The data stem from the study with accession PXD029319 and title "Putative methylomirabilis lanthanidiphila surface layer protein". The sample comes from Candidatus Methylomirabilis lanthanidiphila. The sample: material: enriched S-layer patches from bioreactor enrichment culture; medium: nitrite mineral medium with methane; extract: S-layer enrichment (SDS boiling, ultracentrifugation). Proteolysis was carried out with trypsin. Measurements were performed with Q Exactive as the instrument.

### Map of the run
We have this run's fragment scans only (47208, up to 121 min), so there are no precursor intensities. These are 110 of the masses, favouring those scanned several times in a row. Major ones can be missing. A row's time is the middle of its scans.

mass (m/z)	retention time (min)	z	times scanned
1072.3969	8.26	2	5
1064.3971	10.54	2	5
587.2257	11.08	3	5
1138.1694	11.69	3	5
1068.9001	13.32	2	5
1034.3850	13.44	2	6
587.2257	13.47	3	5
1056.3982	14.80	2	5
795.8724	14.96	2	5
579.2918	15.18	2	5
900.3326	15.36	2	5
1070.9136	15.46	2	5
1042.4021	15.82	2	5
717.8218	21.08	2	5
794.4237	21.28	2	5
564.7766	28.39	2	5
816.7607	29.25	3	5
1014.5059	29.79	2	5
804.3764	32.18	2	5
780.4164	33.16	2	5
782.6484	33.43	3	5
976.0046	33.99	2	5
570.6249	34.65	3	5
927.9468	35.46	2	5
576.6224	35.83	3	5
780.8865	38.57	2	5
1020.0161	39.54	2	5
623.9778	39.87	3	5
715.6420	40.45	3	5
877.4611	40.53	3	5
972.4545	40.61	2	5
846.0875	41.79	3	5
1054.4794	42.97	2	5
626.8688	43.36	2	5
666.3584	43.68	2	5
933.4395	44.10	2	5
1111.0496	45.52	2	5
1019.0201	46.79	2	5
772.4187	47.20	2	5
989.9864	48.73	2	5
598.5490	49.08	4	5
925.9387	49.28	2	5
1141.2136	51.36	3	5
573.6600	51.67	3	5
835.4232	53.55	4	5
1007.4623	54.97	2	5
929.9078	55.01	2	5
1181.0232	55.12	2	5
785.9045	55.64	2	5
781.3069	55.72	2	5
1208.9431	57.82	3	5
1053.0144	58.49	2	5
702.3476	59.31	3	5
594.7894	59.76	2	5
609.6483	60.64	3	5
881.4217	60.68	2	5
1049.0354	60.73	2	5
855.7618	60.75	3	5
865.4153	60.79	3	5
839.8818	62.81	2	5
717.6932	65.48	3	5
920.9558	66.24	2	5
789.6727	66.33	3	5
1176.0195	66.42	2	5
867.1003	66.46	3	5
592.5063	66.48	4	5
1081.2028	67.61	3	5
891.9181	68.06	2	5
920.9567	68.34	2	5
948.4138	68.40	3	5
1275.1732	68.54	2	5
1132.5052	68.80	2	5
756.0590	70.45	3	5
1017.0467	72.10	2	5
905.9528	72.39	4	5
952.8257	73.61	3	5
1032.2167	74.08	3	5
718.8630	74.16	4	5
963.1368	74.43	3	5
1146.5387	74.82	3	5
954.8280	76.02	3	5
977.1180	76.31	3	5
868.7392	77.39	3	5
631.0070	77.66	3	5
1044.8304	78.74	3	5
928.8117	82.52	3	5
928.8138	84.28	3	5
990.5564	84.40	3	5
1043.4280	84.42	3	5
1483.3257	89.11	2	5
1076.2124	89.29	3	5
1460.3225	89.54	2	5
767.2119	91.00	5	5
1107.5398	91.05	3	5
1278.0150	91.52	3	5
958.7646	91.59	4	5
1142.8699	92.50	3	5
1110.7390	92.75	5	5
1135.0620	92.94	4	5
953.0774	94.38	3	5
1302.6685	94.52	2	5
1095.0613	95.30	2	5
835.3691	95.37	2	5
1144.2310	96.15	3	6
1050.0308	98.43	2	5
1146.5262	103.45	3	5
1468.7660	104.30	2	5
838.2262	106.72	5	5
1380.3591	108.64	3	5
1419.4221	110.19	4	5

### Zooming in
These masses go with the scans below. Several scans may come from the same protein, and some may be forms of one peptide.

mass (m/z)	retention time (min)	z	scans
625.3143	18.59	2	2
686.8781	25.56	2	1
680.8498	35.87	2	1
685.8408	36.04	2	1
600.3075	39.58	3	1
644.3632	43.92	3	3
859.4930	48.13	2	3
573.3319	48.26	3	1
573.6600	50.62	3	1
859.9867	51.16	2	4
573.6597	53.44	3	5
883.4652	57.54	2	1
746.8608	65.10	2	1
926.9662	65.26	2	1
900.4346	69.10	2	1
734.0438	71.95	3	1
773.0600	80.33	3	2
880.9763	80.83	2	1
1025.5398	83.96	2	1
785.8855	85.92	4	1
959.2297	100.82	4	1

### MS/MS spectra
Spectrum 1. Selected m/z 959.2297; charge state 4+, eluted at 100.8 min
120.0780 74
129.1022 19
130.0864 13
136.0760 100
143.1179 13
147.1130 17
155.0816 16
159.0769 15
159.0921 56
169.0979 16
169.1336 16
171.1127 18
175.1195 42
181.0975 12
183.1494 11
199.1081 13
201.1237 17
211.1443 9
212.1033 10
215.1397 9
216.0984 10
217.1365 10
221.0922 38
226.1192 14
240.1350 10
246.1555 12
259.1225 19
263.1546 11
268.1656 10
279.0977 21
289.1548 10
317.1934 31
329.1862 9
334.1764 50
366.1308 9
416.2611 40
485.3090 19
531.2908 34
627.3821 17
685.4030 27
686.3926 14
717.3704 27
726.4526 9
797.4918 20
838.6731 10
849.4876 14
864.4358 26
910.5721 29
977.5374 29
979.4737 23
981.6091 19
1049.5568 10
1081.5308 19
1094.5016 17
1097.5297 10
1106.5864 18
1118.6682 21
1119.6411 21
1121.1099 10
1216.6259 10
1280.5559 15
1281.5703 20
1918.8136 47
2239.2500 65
Labelled peaks: 129.10 (y1-H2O), 130.09 (y1-NH3), 136.08 (imm(Y)), 147.11 (y1), 159.09 (imm(W)), 221.09 (b2), 226.12 (int. AGP), 268.17 (int. LGP), 334.18 (b3), 485.31 (y5), 627.38 (y7), 726.45 (y8), 797.49 (y9), 910.57 (y10), 981.61 (y11), 1049.56 (y21²⁺), 1118.67 (y12)
Best match: YGLMENGSVWGHGAYLGPDFSAEYLHALAVAAGPALK at M+1
Confidence in the match: 0.70
Alternative assignments: YGLMEN(deam)GSVWGHGAYLGPDFSAEYLHALAVAAGPALK (confidence 0.20)

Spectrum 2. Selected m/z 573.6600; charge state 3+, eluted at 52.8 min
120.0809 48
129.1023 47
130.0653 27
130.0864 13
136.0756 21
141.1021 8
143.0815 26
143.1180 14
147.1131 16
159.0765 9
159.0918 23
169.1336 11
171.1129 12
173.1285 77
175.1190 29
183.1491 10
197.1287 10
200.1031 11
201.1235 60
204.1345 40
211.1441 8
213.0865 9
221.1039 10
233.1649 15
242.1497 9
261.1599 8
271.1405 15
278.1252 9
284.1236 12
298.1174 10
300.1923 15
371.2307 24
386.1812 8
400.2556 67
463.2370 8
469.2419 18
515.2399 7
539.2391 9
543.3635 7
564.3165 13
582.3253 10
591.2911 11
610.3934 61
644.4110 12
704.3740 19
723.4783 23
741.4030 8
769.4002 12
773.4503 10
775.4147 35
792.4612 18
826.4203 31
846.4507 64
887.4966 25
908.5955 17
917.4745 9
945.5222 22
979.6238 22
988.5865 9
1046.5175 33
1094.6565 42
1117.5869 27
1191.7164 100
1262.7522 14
Labelled peaks: 129.10 (y1-H2O), 130.09 (y1-NH3), 143.08 (b2), 147.11 (y1), 159.09 (imm(W)), 204.13 (y2), 271.14 (b3), 284.12 (int. APN(deam)), 386.18 (int. AQW), 400.26 (y4), 469.24 (int. PN(deam)AGK), 582.33 (int. PN(deam)AGKL), 610.39 (y6), 723.48 (y7), 908.60 (y9), 979.62 (y10), 1094.66 (y11), 1191.72 (y12), 1262.75 (y13)
Best match: AAQWAPN(deam)AGKLPLPVGK
Confidence in the match: 0.98
Alternative assignments: none

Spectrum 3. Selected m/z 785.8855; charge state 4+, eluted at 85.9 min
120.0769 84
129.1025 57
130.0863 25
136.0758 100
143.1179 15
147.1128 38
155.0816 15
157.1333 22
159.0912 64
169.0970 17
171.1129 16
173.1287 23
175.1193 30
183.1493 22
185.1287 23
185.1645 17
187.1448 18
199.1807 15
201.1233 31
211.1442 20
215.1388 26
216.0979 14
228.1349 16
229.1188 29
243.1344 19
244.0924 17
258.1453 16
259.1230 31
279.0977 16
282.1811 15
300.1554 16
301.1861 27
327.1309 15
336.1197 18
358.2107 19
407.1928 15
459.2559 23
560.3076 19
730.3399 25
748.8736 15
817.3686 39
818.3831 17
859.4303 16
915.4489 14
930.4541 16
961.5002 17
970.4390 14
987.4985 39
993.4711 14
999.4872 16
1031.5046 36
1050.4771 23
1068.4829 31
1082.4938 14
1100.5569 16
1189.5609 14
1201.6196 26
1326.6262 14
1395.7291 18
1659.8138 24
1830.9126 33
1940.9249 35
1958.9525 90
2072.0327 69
Labelled peaks: no assignments
Best match: unidentified

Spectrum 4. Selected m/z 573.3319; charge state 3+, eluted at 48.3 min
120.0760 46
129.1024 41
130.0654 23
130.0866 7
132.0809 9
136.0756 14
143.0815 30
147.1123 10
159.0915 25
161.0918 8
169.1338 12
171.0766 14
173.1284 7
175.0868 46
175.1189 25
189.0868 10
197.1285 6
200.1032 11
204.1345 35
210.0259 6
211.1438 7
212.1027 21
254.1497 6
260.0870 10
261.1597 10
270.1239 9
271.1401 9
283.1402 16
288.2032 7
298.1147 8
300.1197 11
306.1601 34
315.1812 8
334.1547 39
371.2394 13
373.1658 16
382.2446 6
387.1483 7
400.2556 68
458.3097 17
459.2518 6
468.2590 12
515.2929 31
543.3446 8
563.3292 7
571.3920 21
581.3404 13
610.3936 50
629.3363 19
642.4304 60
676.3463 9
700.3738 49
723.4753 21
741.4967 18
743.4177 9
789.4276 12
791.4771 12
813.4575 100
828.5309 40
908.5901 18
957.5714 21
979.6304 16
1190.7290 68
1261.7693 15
Relative to scan 2, this peptide measures about 0.98 Da lighter. Shared peaks include that scan's b3, y1, y2, y4, y6, y7, y9 and y10. Shifted by that mass: that scan's y12 to 1190.73, y13 to 1261.77.
Labelled peaks: 129.10 (y1-H2O), 130.09 (y1-NH3), 143.08 (b2), 147.11 (y1), 159.09 (imm(W)), 204.13 (y2), 254.15 (int. PVG), 271.14 (b3), 283.14 (int. APN), 382.24 (y4-H2O), 400.26 (y4), 468.26 (int. PNAGK), 581.34 (int. PNAGKL), 610.39 (y6), 723.48 (y7), 908.59 (y9), 979.63 (y10), 1190.73 (y12), 1261.77 (y13)
Best match: AAQWAPNAGKLPLPVGK
Confidence in the match: 0.99
Alternative assignments: none

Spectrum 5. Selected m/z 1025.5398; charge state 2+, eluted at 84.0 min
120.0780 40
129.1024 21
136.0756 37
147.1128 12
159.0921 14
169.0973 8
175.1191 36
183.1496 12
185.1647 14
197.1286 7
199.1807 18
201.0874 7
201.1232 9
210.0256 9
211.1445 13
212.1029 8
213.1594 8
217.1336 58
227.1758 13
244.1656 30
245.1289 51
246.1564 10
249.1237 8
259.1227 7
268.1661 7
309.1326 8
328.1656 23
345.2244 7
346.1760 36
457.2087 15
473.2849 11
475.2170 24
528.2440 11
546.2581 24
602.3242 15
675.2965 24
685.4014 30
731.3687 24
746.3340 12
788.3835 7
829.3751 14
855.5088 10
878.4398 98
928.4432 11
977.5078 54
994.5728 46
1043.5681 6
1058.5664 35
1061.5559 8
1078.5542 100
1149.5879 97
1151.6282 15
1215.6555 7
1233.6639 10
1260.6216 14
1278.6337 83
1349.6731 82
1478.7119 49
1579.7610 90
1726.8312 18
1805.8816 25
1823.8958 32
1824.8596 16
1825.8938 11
Labelled peaks: 175.12 (y1), 183.15 (int. LP-CO), 199.18 (a2), 201.09 (int. EA), 201.12 (int. TV), 211.14 (int. LP), 217.13 (int. PF-CO), 227.18 (b2), 245.13 (int. PF), 246.16 (y2), 249.12 (int. FT), 328.17 (int. PFT-H2O), 345.22 (y3), 346.18 (int. PFT), 473.28 (y4), 475.22 (int. PFTE), 546.26 (int. PFTEA), 602.32 (y5), 675.30 (int. PFTEAE), 731.37 (y6), 878.44 (y7), 977.51 (y8), 1078.55 (y9), 1149.59 (y10), 1260.62 (y11-H2O), 1278.63 (y11), 1349.67 (y12), 1478.71 (y13), 1579.76 (y14), 1726.83 (y15), 1805.88 (y16-H2O), 1823.90 (y16)
Best match: ILPFTEAEATVFEEQVAR
Confidence in the match: 0.90
Alternative assignments: none

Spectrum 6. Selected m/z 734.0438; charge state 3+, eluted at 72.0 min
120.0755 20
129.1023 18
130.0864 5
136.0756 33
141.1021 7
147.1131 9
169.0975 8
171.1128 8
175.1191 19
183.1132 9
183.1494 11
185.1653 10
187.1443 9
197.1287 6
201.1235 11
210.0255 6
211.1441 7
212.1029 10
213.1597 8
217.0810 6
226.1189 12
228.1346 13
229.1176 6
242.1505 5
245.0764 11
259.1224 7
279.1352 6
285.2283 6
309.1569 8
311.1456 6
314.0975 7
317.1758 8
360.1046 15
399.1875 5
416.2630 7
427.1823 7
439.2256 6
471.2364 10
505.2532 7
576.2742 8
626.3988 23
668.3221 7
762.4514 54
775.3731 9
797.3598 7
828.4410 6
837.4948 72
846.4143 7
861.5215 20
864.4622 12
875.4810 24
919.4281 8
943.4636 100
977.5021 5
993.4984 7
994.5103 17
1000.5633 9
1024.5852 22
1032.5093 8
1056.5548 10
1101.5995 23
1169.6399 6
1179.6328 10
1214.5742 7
Labelled peaks: no assignments
Best match: unknown

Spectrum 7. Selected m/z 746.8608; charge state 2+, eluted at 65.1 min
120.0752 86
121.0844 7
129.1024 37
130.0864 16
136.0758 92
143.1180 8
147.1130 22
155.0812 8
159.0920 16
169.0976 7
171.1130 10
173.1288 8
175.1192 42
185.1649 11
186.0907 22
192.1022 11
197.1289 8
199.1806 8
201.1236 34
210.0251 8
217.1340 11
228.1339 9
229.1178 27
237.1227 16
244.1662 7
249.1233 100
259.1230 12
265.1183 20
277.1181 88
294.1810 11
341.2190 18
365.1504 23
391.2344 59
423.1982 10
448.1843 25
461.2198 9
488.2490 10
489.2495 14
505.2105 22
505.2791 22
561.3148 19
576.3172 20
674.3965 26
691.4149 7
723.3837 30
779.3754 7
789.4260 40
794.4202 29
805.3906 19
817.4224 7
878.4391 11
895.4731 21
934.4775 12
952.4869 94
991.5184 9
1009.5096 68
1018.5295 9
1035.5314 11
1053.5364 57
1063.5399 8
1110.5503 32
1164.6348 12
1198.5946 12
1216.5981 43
Labelled peaks: 129.10 (y1-H2O), 130.09 (y1-NH3), 136.08 (imm(Y)), 147.11 (y1), 237.12 (int. YT-CO), 249.12 (a2), 265.12 (int. YT), 277.12 (b2), 294.18 (y2), 391.23 (y3), 488.25 (y4-NH3), 505.28 (y4), 576.32 (y5), 723.38 (y6), 794.42 (y7), 878.44 (y8-NH3), 895.47 (y8), 934.48 (y9-H2O), 952.49 (y9), 1035.53 (y10-H2O), 1053.54 (y10), 1198.59 (y11-H2O), 1216.60 (y11)
Best match: FEYTGTAFANPFK
Confidence in the match: 0.99
Alternative assignments: none

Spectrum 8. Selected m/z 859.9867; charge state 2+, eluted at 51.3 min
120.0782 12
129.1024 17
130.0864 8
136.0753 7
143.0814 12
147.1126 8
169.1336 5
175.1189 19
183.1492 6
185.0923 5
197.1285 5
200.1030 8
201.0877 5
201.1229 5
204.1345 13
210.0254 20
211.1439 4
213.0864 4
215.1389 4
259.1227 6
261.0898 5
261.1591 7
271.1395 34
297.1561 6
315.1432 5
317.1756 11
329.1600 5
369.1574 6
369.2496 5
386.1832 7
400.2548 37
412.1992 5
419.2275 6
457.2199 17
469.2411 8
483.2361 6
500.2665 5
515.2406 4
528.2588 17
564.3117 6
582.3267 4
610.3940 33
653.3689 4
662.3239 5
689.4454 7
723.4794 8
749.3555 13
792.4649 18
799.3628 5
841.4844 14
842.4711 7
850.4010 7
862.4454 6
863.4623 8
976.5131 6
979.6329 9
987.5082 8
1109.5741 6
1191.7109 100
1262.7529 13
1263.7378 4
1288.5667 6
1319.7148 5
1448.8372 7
The same neutral mass as scan 2, in a different charge state. The peaks in common include that scan's y1, y2, y4, y6, y7, y10, y12 and y13.
Labelled peaks: 129.10 (y1-H2O), 130.09 (y1-NH3), 143.08 (b2), 147.11 (y1), 169.13 (int. PV-CO), 183.15 (int. LP-CO), 185.09 (int. PN(deam)-CO), 197.13 (int. PV), 200.10 (int. AQ), 204.13 (y2), 211.14 (int. LP), 213.09 (int. PN(deam)), 271.14 (b3), 315.14 (int. QW), 386.18 (int. AQW), 400.25 (y4), 457.22 (b4), 469.24 (int. PN(deam)AGK), 483.24 (int. QWAP), 528.26 (b5), 582.33 (int. PN(deam)AGKL), 610.39 (y6), 723.48 (y7), 979.63 (y10), 1109.57 (b11), 1191.71 (y12), 1262.75 (y13), 1319.71 (b13), 1448.84 (y14)
Best match: AAQWAPN(deam)AGKLPLPVGK
Confidence in the match: 0.98
Alternative assignments: none

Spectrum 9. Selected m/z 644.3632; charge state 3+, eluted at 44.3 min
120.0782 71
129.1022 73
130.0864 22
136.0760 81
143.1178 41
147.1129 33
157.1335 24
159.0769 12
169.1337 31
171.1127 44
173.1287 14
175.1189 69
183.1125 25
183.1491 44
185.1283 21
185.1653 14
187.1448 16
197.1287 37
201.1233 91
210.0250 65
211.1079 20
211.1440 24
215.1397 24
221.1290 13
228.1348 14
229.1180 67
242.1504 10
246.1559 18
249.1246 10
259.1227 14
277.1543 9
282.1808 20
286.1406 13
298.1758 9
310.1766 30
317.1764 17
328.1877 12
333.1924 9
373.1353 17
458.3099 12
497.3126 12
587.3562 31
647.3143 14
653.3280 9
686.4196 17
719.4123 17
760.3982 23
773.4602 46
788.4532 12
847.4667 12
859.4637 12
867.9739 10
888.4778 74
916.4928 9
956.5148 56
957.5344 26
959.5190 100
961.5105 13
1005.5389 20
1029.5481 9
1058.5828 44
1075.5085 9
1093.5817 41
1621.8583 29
Labelled peaks: 175.12 (y1), 246.16 (y2), 286.14 (int. VAD), 310.18 (int. EVV-H2O), 328.19 (int. EVV), 458.31 (y4), 587.36 (y5), 686.42 (y6), 888.48 (y8), 959.52 (y9), 1058.58 (y10)
Best match: TSLVSREVVADSVELVAR at M+1
Confidence in the match: 0.90
Alternative assignments: TLSVSREVVADSVELVAR at M+1 (confidence 0.05)

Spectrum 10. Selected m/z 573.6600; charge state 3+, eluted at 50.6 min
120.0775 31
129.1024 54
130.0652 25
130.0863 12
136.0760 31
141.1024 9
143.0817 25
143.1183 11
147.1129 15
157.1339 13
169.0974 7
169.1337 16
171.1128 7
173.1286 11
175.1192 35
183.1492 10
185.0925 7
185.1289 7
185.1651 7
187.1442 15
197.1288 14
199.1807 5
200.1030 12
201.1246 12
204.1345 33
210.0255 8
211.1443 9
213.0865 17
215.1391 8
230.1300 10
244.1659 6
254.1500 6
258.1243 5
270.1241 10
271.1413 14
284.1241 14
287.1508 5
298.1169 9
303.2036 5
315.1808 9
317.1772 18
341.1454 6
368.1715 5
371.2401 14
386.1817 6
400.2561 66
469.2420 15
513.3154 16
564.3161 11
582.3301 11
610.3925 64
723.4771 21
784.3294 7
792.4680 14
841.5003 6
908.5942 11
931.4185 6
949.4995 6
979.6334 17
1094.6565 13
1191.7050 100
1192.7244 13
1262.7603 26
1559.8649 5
The same precursor as scan 2, but 2 min earlier. Shared peaks include that scan's y2, y4, y6, y7, y9, y10, y11 and y12.
Labelled peaks: 129.10 (y1-H2O), 130.09 (y1-NH3), 141.10 (int. AP-CO), 143.08 (b2), 147.11 (y1), 169.10 (int. AP), 169.13 (int. PV-CO), 183.15 (int. LP-CO), 185.09 (int. PN(deam)-CO), 197.13 (int. PV), 200.10 (int. AQ), 204.13 (y2), 211.14 (int. LP), 213.09 (int. PN(deam)), 230.13 (int. WA-CO), 254.15 (int. PVG), 258.12 (int. WA), 271.14 (b3), 284.12 (int. APN(deam)), 303.20 (y3), 341.15 (int. PN(deam)AG), 386.18 (int. AQW), 400.26 (y4), 469.24 (int. PN(deam)AGK), 610.39 (y6), 723.48 (y7), 908.59 (y9), 979.63 (y10), 1094.66 (y11), 1191.71 (y12), 1559.86 (y15-NH3)
Best match: AAQWAPN(deam)AGKLPLPVGK
Confidence in the match: 0.99
Alternative assignments: none

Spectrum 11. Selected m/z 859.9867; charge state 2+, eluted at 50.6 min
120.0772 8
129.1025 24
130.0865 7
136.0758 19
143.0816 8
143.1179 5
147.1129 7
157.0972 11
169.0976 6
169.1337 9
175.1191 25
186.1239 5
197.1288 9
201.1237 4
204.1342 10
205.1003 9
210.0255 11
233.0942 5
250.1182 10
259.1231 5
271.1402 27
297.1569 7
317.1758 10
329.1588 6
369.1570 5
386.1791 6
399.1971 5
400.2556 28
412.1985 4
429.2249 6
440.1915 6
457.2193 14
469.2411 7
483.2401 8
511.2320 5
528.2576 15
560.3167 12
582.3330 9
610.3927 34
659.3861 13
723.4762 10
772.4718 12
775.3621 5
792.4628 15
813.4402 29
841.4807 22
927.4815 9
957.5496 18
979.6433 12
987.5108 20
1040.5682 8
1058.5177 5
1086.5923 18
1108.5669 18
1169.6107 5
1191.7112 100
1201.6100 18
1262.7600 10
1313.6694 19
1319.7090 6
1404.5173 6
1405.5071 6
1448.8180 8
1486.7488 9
The same precursor as scan 8. The peaks in common include scan 8's b13, y1, y2, y4, y6, y7, y12 and y14.
Labelled peaks: 129.10 (y1-H2O), 130.09 (y1-NH3), 143.08 (b2), 147.11 (y1), 186.12 (y2-H2O), 204.13 (y2), 271.14 (b3), 400.26 (y4), 429.22 (a4), 440.19 (b4-NH3), 457.22 (b4), 469.24 (int. PN(deam)AGK), 511.23 (b5-NH3), 528.26 (b5), 610.39 (y6), 723.48 (y7), 1191.71 (y12), 1319.71 (b13), 1448.82 (y14)
Best match: AAQWAPN(deam)AGKLPLPVGK
Confidence in the match: 0.98
Alternative assignments: none

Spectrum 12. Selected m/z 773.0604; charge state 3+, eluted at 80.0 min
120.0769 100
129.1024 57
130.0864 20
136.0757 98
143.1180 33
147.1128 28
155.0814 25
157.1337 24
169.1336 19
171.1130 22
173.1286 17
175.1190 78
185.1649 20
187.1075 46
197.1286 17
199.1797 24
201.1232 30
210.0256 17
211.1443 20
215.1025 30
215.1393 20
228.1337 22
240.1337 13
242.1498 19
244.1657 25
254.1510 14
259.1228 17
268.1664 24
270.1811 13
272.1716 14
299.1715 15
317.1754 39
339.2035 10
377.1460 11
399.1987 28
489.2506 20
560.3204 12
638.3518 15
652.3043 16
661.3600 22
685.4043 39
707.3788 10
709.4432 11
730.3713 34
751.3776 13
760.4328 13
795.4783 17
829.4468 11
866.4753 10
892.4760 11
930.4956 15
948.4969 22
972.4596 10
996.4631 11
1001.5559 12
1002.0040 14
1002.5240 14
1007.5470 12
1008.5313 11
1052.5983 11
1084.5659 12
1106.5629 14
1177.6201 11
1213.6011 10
Labelled peaks: 175.12 (y1), 187.11 (a2), 215.10 (b2), 560.32 (y5), 661.36 (y6), 760.43 (y7), 1002.00 (y18²⁺), 1084.57 (b10), 1213.60 (b11)
Best match: DVVDGVTIREEVDEVTGLSQR at M+1
Confidence in the match: 0.90
Alternative assignments: none

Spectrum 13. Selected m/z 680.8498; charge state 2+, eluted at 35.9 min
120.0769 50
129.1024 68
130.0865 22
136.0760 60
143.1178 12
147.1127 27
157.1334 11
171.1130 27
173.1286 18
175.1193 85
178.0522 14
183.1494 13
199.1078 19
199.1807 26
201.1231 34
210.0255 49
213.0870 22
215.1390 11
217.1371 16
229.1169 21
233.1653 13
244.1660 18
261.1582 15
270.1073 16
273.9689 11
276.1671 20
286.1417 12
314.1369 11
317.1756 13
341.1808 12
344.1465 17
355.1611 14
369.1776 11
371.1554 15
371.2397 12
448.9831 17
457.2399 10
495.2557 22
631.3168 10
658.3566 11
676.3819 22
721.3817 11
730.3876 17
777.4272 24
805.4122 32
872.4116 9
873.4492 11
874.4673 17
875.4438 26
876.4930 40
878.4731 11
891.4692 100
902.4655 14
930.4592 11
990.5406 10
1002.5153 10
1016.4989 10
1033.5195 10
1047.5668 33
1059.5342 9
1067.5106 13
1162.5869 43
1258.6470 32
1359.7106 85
Labelled peaks: 171.11 (a2), 175.12 (y1), 199.11 (b2), 270.11 (int. PDG), 286.14 (a3), 314.14 (b3), 369.18 (int. PDGV), 371.16 (b4), 676.38 (y6), 777.43 (y7), 873.45 (y8-H2O), 891.47 (y8), 990.54 (y9), 1047.57 (y10), 1162.59 (y11)
Best match: TPDGVNTTMGIVR
Confidence in the match: 0.99
Alternative assignments: none

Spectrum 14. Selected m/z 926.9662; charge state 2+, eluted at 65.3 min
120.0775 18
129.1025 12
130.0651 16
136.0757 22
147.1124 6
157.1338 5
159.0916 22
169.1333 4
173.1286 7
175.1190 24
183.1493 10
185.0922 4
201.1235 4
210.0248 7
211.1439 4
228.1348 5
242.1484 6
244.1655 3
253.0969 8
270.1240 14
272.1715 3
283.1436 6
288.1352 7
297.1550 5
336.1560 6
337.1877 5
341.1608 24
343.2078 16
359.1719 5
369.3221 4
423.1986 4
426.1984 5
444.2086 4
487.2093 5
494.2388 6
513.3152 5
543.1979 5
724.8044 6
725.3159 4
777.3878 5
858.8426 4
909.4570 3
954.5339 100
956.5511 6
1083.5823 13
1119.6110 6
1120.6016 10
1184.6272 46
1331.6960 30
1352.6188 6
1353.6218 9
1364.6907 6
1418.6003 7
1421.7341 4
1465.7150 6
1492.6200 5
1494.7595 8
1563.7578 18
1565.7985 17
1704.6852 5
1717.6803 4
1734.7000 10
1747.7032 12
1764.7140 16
Labelled peaks: 136.08 (imm(Y)), 159.09 (imm(W)), 175.12 (y1), 183.15 (int. LP-CO), 211.14 (int. LP), 270.12 (b2-H2O), 288.14 (b2), 336.16 (int. TAY), 341.16 (b3-H2O), 343.21 (y3), 359.17 (b3), 513.32 (y5), 954.53 (y10), 1083.58 (y11), 1184.63 (y12), 1331.70 (y13), 1494.76 (y14), 1565.80 (y15)
Best match: WTAYFTEPTGSVGLPAR
Confidence in the match: 0.99
Alternative assignments: none

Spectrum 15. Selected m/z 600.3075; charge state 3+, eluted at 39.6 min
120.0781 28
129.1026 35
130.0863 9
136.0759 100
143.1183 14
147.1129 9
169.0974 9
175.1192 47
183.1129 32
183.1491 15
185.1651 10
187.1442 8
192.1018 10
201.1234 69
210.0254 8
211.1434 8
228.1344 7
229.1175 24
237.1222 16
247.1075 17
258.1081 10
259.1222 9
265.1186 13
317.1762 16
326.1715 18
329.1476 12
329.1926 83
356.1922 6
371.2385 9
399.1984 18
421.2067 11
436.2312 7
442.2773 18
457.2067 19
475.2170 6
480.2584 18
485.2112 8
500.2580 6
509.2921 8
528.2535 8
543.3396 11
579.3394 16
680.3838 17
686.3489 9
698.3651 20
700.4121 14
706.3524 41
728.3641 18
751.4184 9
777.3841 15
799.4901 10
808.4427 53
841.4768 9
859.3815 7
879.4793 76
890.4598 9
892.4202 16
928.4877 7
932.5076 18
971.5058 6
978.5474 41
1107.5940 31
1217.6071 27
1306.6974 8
Labelled peaks: 136.08 (imm(Y)), 175.12 (y1), 183.15 (int. IP-CO), 201.12 (a2), 211.14 (int. IP), 228.13 (int. VAG), 229.12 (b2), 237.12 (int. YT-CO), 247.11 (int. YT-H2O), 258.11 (int. QE), 265.12 (int. YT), 329.15 (int. AQE), 329.19 (y3), 442.28 (y4), 475.22 (b4-H2O), 579.34 (y5), 680.38 (y6), 751.42 (y7), 777.38 (y15-NH3²⁺), 808.44 (y8), 879.48 (y9), 978.55 (y10), 1107.59 (y11), 1306.70 (y13)
Best match: EVYTAQEVAGATHIPGR
Confidence in the match: 0.99
Alternative assignments: none

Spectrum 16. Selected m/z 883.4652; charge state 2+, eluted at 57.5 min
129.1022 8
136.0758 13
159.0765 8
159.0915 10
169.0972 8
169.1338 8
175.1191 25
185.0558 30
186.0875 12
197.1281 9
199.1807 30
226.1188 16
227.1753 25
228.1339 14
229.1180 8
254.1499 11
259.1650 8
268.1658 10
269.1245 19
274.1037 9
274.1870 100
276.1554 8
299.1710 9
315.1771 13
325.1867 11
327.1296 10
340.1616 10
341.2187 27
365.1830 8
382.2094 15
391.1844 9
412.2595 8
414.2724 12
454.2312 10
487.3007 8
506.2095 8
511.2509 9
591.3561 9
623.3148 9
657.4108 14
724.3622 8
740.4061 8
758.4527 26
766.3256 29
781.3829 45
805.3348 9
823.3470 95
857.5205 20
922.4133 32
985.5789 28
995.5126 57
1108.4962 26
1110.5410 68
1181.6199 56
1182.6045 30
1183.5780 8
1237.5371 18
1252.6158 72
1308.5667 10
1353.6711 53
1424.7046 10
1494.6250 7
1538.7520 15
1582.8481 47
Labelled peaks: 136.08 (imm(Y)), 159.08 (int. TG), 175.12 (y1), 186.09 (int. NA), 199.18 (a2), 227.18 (b2), 228.13 (int. LN), 229.12 (int. DL), 274.19 (y2), 299.17 (int. LNA), 341.22 (b3), 412.26 (b4), 623.31 (y5), 724.36 (y6), 781.38 (y7), 995.51 (y9), 1110.54 (y10), 1252.62 (y12), 1353.67 (y13), 1424.70 (y14), 1538.75 (y15)
Best match: LLNATAADLTGTYADVR at M+1
Confidence in the match: 0.99
Alternative assignments: none

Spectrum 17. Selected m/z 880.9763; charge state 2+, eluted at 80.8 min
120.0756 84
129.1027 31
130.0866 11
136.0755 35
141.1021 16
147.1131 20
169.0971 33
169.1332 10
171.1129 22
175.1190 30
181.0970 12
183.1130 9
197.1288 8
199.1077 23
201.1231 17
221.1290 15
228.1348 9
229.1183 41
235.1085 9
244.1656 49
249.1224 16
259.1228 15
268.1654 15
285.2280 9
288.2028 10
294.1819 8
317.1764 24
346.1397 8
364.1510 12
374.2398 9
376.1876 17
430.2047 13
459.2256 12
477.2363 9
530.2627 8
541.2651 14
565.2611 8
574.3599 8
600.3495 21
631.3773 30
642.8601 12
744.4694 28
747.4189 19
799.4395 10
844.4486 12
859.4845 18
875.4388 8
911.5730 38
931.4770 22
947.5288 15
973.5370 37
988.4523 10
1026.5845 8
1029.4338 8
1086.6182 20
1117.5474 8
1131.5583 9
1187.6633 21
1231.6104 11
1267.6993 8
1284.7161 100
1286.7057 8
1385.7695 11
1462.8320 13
Labelled peaks: 129.10 (y1-H2O), 130.09 (y1-NH3), 147.11 (y1), 201.12 (a2), 229.12 (b2), 346.14 (int. DFT-H2O), 364.15 (int. DFT), 374.24 (y3), 376.19 (b3), 459.23 (b4-H2O), 477.24 (b4), 541.27 (int. PTLND), 574.36 (y5), 631.38 (y6), 642.86 (y12²⁺), 744.47 (y7), 859.48 (y8), 973.54 (y9), 1086.62 (y10), 1187.66 (y11), 1267.70 (y12-NH3), 1284.72 (y12), 1385.77 (y13)
Best match: LDFTPTLNDLGSINLK
Confidence in the match: 0.99
Alternative assignments: none

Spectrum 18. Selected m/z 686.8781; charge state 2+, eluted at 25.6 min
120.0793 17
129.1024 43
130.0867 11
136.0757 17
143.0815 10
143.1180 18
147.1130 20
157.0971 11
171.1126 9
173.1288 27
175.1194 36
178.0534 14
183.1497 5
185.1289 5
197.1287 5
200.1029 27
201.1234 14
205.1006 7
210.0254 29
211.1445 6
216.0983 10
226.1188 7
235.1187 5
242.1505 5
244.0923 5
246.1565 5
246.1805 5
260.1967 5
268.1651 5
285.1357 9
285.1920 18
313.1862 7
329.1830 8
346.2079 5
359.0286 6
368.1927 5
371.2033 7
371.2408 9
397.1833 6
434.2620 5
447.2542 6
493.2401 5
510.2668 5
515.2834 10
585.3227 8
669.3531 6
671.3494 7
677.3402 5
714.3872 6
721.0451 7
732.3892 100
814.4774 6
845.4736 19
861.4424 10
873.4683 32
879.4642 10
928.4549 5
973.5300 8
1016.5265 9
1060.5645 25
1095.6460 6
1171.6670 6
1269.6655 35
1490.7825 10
Labelled peaks: 129.10 (y1-H2O), 130.09 (y1-NH3), 143.08 (b2), 147.11 (y1), 200.10 (b3), 201.12 (y2-NH3), 242.15 (int. AGL), 285.19 (a4), 313.19 (b4), 329.18 (y4-NH3), 346.21 (y4), 447.25 (y5), 510.27 (b6-H2O), 732.39 (y8), 845.47 (y9), 973.53 (y10), 1060.56 (y11)
Best match: AAGLSQIPTSTGAAK
Confidence in the match: 0.99
Alternative assignments: none

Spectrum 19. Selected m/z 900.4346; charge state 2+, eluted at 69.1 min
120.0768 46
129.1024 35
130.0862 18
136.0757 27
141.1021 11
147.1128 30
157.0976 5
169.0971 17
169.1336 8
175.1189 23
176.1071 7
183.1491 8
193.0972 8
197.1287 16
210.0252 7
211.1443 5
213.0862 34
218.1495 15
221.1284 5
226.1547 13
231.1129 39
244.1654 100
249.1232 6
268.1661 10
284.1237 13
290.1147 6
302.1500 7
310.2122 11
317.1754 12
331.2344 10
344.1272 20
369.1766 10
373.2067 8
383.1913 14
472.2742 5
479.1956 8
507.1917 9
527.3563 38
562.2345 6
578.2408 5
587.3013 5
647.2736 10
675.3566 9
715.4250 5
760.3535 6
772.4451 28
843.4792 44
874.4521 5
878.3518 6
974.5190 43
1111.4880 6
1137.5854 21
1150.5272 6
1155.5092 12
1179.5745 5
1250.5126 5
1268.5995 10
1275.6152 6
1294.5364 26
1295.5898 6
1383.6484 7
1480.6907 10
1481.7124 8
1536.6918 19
Labelled peaks: 129.10 (y1-H2O), 130.09 (y1-NH3), 136.08 (imm(Y)), 147.11 (y1), 218.15 (y2), 221.13 (a2), 231.11 (b2-H2O), 249.12 (b2), 284.12 (int. APD), 302.15 (b3-H2O), 310.21 (int. PVI), 331.23 (y3), 344.13 (int. PDM), 507.19 (int. PDMY), 527.36 (y5), 715.43 (y7), 772.45 (y8), 843.48 (y9), 974.52 (y10), 1137.59 (y11), 1268.60 (y12), 1383.65 (y13), 1480.69 (y14)
Best match: FTAPDMYMAGGMPVIAK
Confidence in the match: 0.99
Alternative assignments: none

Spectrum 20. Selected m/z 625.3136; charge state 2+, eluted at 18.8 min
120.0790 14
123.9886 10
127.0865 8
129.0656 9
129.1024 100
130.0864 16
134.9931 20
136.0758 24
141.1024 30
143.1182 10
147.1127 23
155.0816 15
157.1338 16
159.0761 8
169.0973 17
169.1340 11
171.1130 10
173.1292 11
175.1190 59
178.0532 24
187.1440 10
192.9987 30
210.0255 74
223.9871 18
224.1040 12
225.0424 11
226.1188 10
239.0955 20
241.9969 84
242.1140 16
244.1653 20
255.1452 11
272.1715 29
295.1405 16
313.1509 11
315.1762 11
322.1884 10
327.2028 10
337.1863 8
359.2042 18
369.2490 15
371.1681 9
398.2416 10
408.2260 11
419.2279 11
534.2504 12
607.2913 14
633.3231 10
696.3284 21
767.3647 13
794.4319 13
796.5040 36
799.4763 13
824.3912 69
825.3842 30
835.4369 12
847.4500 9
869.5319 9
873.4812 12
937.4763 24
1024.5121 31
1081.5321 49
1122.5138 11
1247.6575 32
Labelled peaks: 136.08 (imm(Y)), 141.10 (a2), 169.10 (b2), 175.12 (y1), 224.10 (int. PGS-H2O), 226.12 (b3), 242.11 (int. PGS), 295.14 (b4-H2O), 313.15 (b4), 359.20 (y3), 408.23 (b5-H2O), 696.33 (y6), 767.36 (y7), 824.39 (y8), 937.48 (y9), 1024.51 (y10), 1081.53 (y11)
Best match: APGSIGASSYPSR
Confidence in the match: 0.98
Alternative assignments: none

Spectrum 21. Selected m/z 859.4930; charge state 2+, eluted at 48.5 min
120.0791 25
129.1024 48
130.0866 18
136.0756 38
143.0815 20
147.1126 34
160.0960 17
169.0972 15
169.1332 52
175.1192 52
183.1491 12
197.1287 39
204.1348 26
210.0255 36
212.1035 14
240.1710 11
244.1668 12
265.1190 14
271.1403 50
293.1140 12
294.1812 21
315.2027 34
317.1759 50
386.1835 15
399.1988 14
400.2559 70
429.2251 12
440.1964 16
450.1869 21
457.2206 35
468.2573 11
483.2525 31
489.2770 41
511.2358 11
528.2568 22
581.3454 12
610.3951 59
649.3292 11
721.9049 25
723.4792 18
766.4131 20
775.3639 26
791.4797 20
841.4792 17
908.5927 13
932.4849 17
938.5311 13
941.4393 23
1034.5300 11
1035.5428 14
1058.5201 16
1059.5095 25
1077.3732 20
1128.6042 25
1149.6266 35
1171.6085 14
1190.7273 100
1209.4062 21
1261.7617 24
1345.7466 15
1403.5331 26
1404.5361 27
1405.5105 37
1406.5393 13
Same neutral mass as scan 4, in a different charge state and at about the same time. Recurring here: scan 4's y1, y2, y4, y6, y7, y9, y12 and y13.
Labelled peaks: 129.10 (y1-H2O), 130.09 (y1-NH3), 143.08 (b2), 147.11 (y1), 204.13 (y2), 271.14 (b3), 386.18 (int. AQW), 400.26 (y4), 429.23 (a4), 440.20 (b4-NH3), 457.22 (b4), 468.26 (int. PNAGK), 511.24 (b5-NH3), 528.26 (b5), 581.35 (int. PNAGKL), 610.40 (y6), 723.48 (y7), 908.59 (y9), 1190.73 (y12), 1261.76 (y13)
Best match: AAQWAPNAGKLPLPVGK
Confidence in the match: 0.99
Alternative assignments: none

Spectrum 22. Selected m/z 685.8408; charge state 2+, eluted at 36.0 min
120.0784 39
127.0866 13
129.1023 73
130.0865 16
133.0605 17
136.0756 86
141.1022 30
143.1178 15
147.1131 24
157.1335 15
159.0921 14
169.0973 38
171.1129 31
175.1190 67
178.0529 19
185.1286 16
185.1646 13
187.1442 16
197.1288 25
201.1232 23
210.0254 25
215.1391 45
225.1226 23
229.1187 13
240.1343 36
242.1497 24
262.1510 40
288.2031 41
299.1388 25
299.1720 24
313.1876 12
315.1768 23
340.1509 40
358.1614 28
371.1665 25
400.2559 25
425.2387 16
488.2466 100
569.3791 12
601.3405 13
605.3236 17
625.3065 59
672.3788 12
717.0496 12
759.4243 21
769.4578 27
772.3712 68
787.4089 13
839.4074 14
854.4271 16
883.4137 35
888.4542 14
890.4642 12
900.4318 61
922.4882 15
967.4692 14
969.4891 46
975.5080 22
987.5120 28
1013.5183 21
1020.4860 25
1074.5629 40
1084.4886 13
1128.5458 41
Labelled peaks: 120.08 (imm(F)), 175.12 (y1), 215.14 (a2), 225.12 (b2-H2O), 262.15 (y2), 340.15 (b3-H2O), 358.16 (b3), 488.25 (y4), 625.31 (y5), 772.37 (y6), 900.43 (y7), 1013.52 (y8), 1128.55 (y9)
Best match: ELDIQFHPESR
Confidence in the match: 0.99
Alternative assignments: none

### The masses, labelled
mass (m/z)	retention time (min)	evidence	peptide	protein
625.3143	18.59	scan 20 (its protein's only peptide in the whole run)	APGSIGASSYPSR	rplC (rests on one peptide)
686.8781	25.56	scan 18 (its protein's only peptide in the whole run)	AAGLSQIPTSTGAAK	Glyceraldehyde-3-phosphate dehydrogenase (A0A564ZJY9) (rests on one peptide)
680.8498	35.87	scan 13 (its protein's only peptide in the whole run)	TPDGVNTTMGIVR	UDP-N-acetylmuramoylalanyl-D-glutamate 2, 6-diaminopimelate ligase (UDP-N-acetylmuramyl-tripeptide synthetase) (A0A564ZFR0) (rests on one peptide)
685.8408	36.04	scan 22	ELDIQFHPESR	Hydrogenase-4 component F (A0A564ZLK4)
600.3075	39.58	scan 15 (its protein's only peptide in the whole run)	EVYTAQEVAGATHIPGR	YbaK / prolyl-tRNA synthetases associated domain protein (A0A564ZME0) (rests on one peptide)
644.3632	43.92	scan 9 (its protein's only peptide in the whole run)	TSLVSREVVADSVELVAR at M+1	ilvD (rests on one peptide)
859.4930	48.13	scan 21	AAQWAPNAGKLPLPVGK	Methane monooxygenase (A0A564ZMU9)
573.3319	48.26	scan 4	AAQWAPNAGKLPLPVGK	Methane monooxygenase (A0A564ZMU9)
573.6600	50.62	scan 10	AAQWAPN(deam)AGKLPLPVGK	Methane monooxygenase (A0A564ZMU9)
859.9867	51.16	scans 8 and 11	AAQWAPN(deam)AGKLPLPVGK	Methane monooxygenase (A0A564ZMU9)
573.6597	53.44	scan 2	AAQWAPN(deam)AGKLPLPVGK	Methane monooxygenase (A0A564ZMU9)
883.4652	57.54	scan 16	LLNATAADLTGTYADVR at M+1	Hydrogenase-4 component F (A0A564ZLK4)
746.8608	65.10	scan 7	FEYTGTAFANPFK	Hydrogenase-4 component F (A0A564ZLK4)
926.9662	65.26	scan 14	WTAYFTEPTGSVGLPAR	Nitric-oxide reductase (A0A564ZHD0)
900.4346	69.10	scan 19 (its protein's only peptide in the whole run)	FTAPDMYMAGGMPVIAK	ilvD (rests on one peptide)
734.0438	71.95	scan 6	unknown	-
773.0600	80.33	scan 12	DVVDGVTIREEVDEVTGLSQR at M+1	rpoC
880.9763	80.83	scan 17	LDFTPTLNDLGSINLK	pulD
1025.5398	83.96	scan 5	ILPFTEAEATVFEEQVAR	Nitric-oxide reductase (A0A564ZHD0)
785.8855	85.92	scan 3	unknown	-
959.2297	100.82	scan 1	YGLMENGSVWGHGAYLGPDFSAEYLHALAVAAGPALK at M+1 (uncertain)	Nitric-oxide reductase (A0A564ZHD0)

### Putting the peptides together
- Scans 1, 5 and 14: 3 peptides of Nitric-oxide reductase (MELA_00936, A0A564ZHD0). These scans cover residues 69-105 and 115-149 of its 730 residues.
- Scans 7, 16 and 22: 3 peptides of Hydrogenase-4 component F (MELA_02122, A0A564ZLK4). These scans cover residues 506-522, 583-595 and 607-617 of its 679 residues.
- Scans 9 and 19: 2 peptides of Dihydroxy-acid dehydratase (ilvD, A0A564ZKU8). These scans cover residues 95-112 and 315-331 of its 557 residues.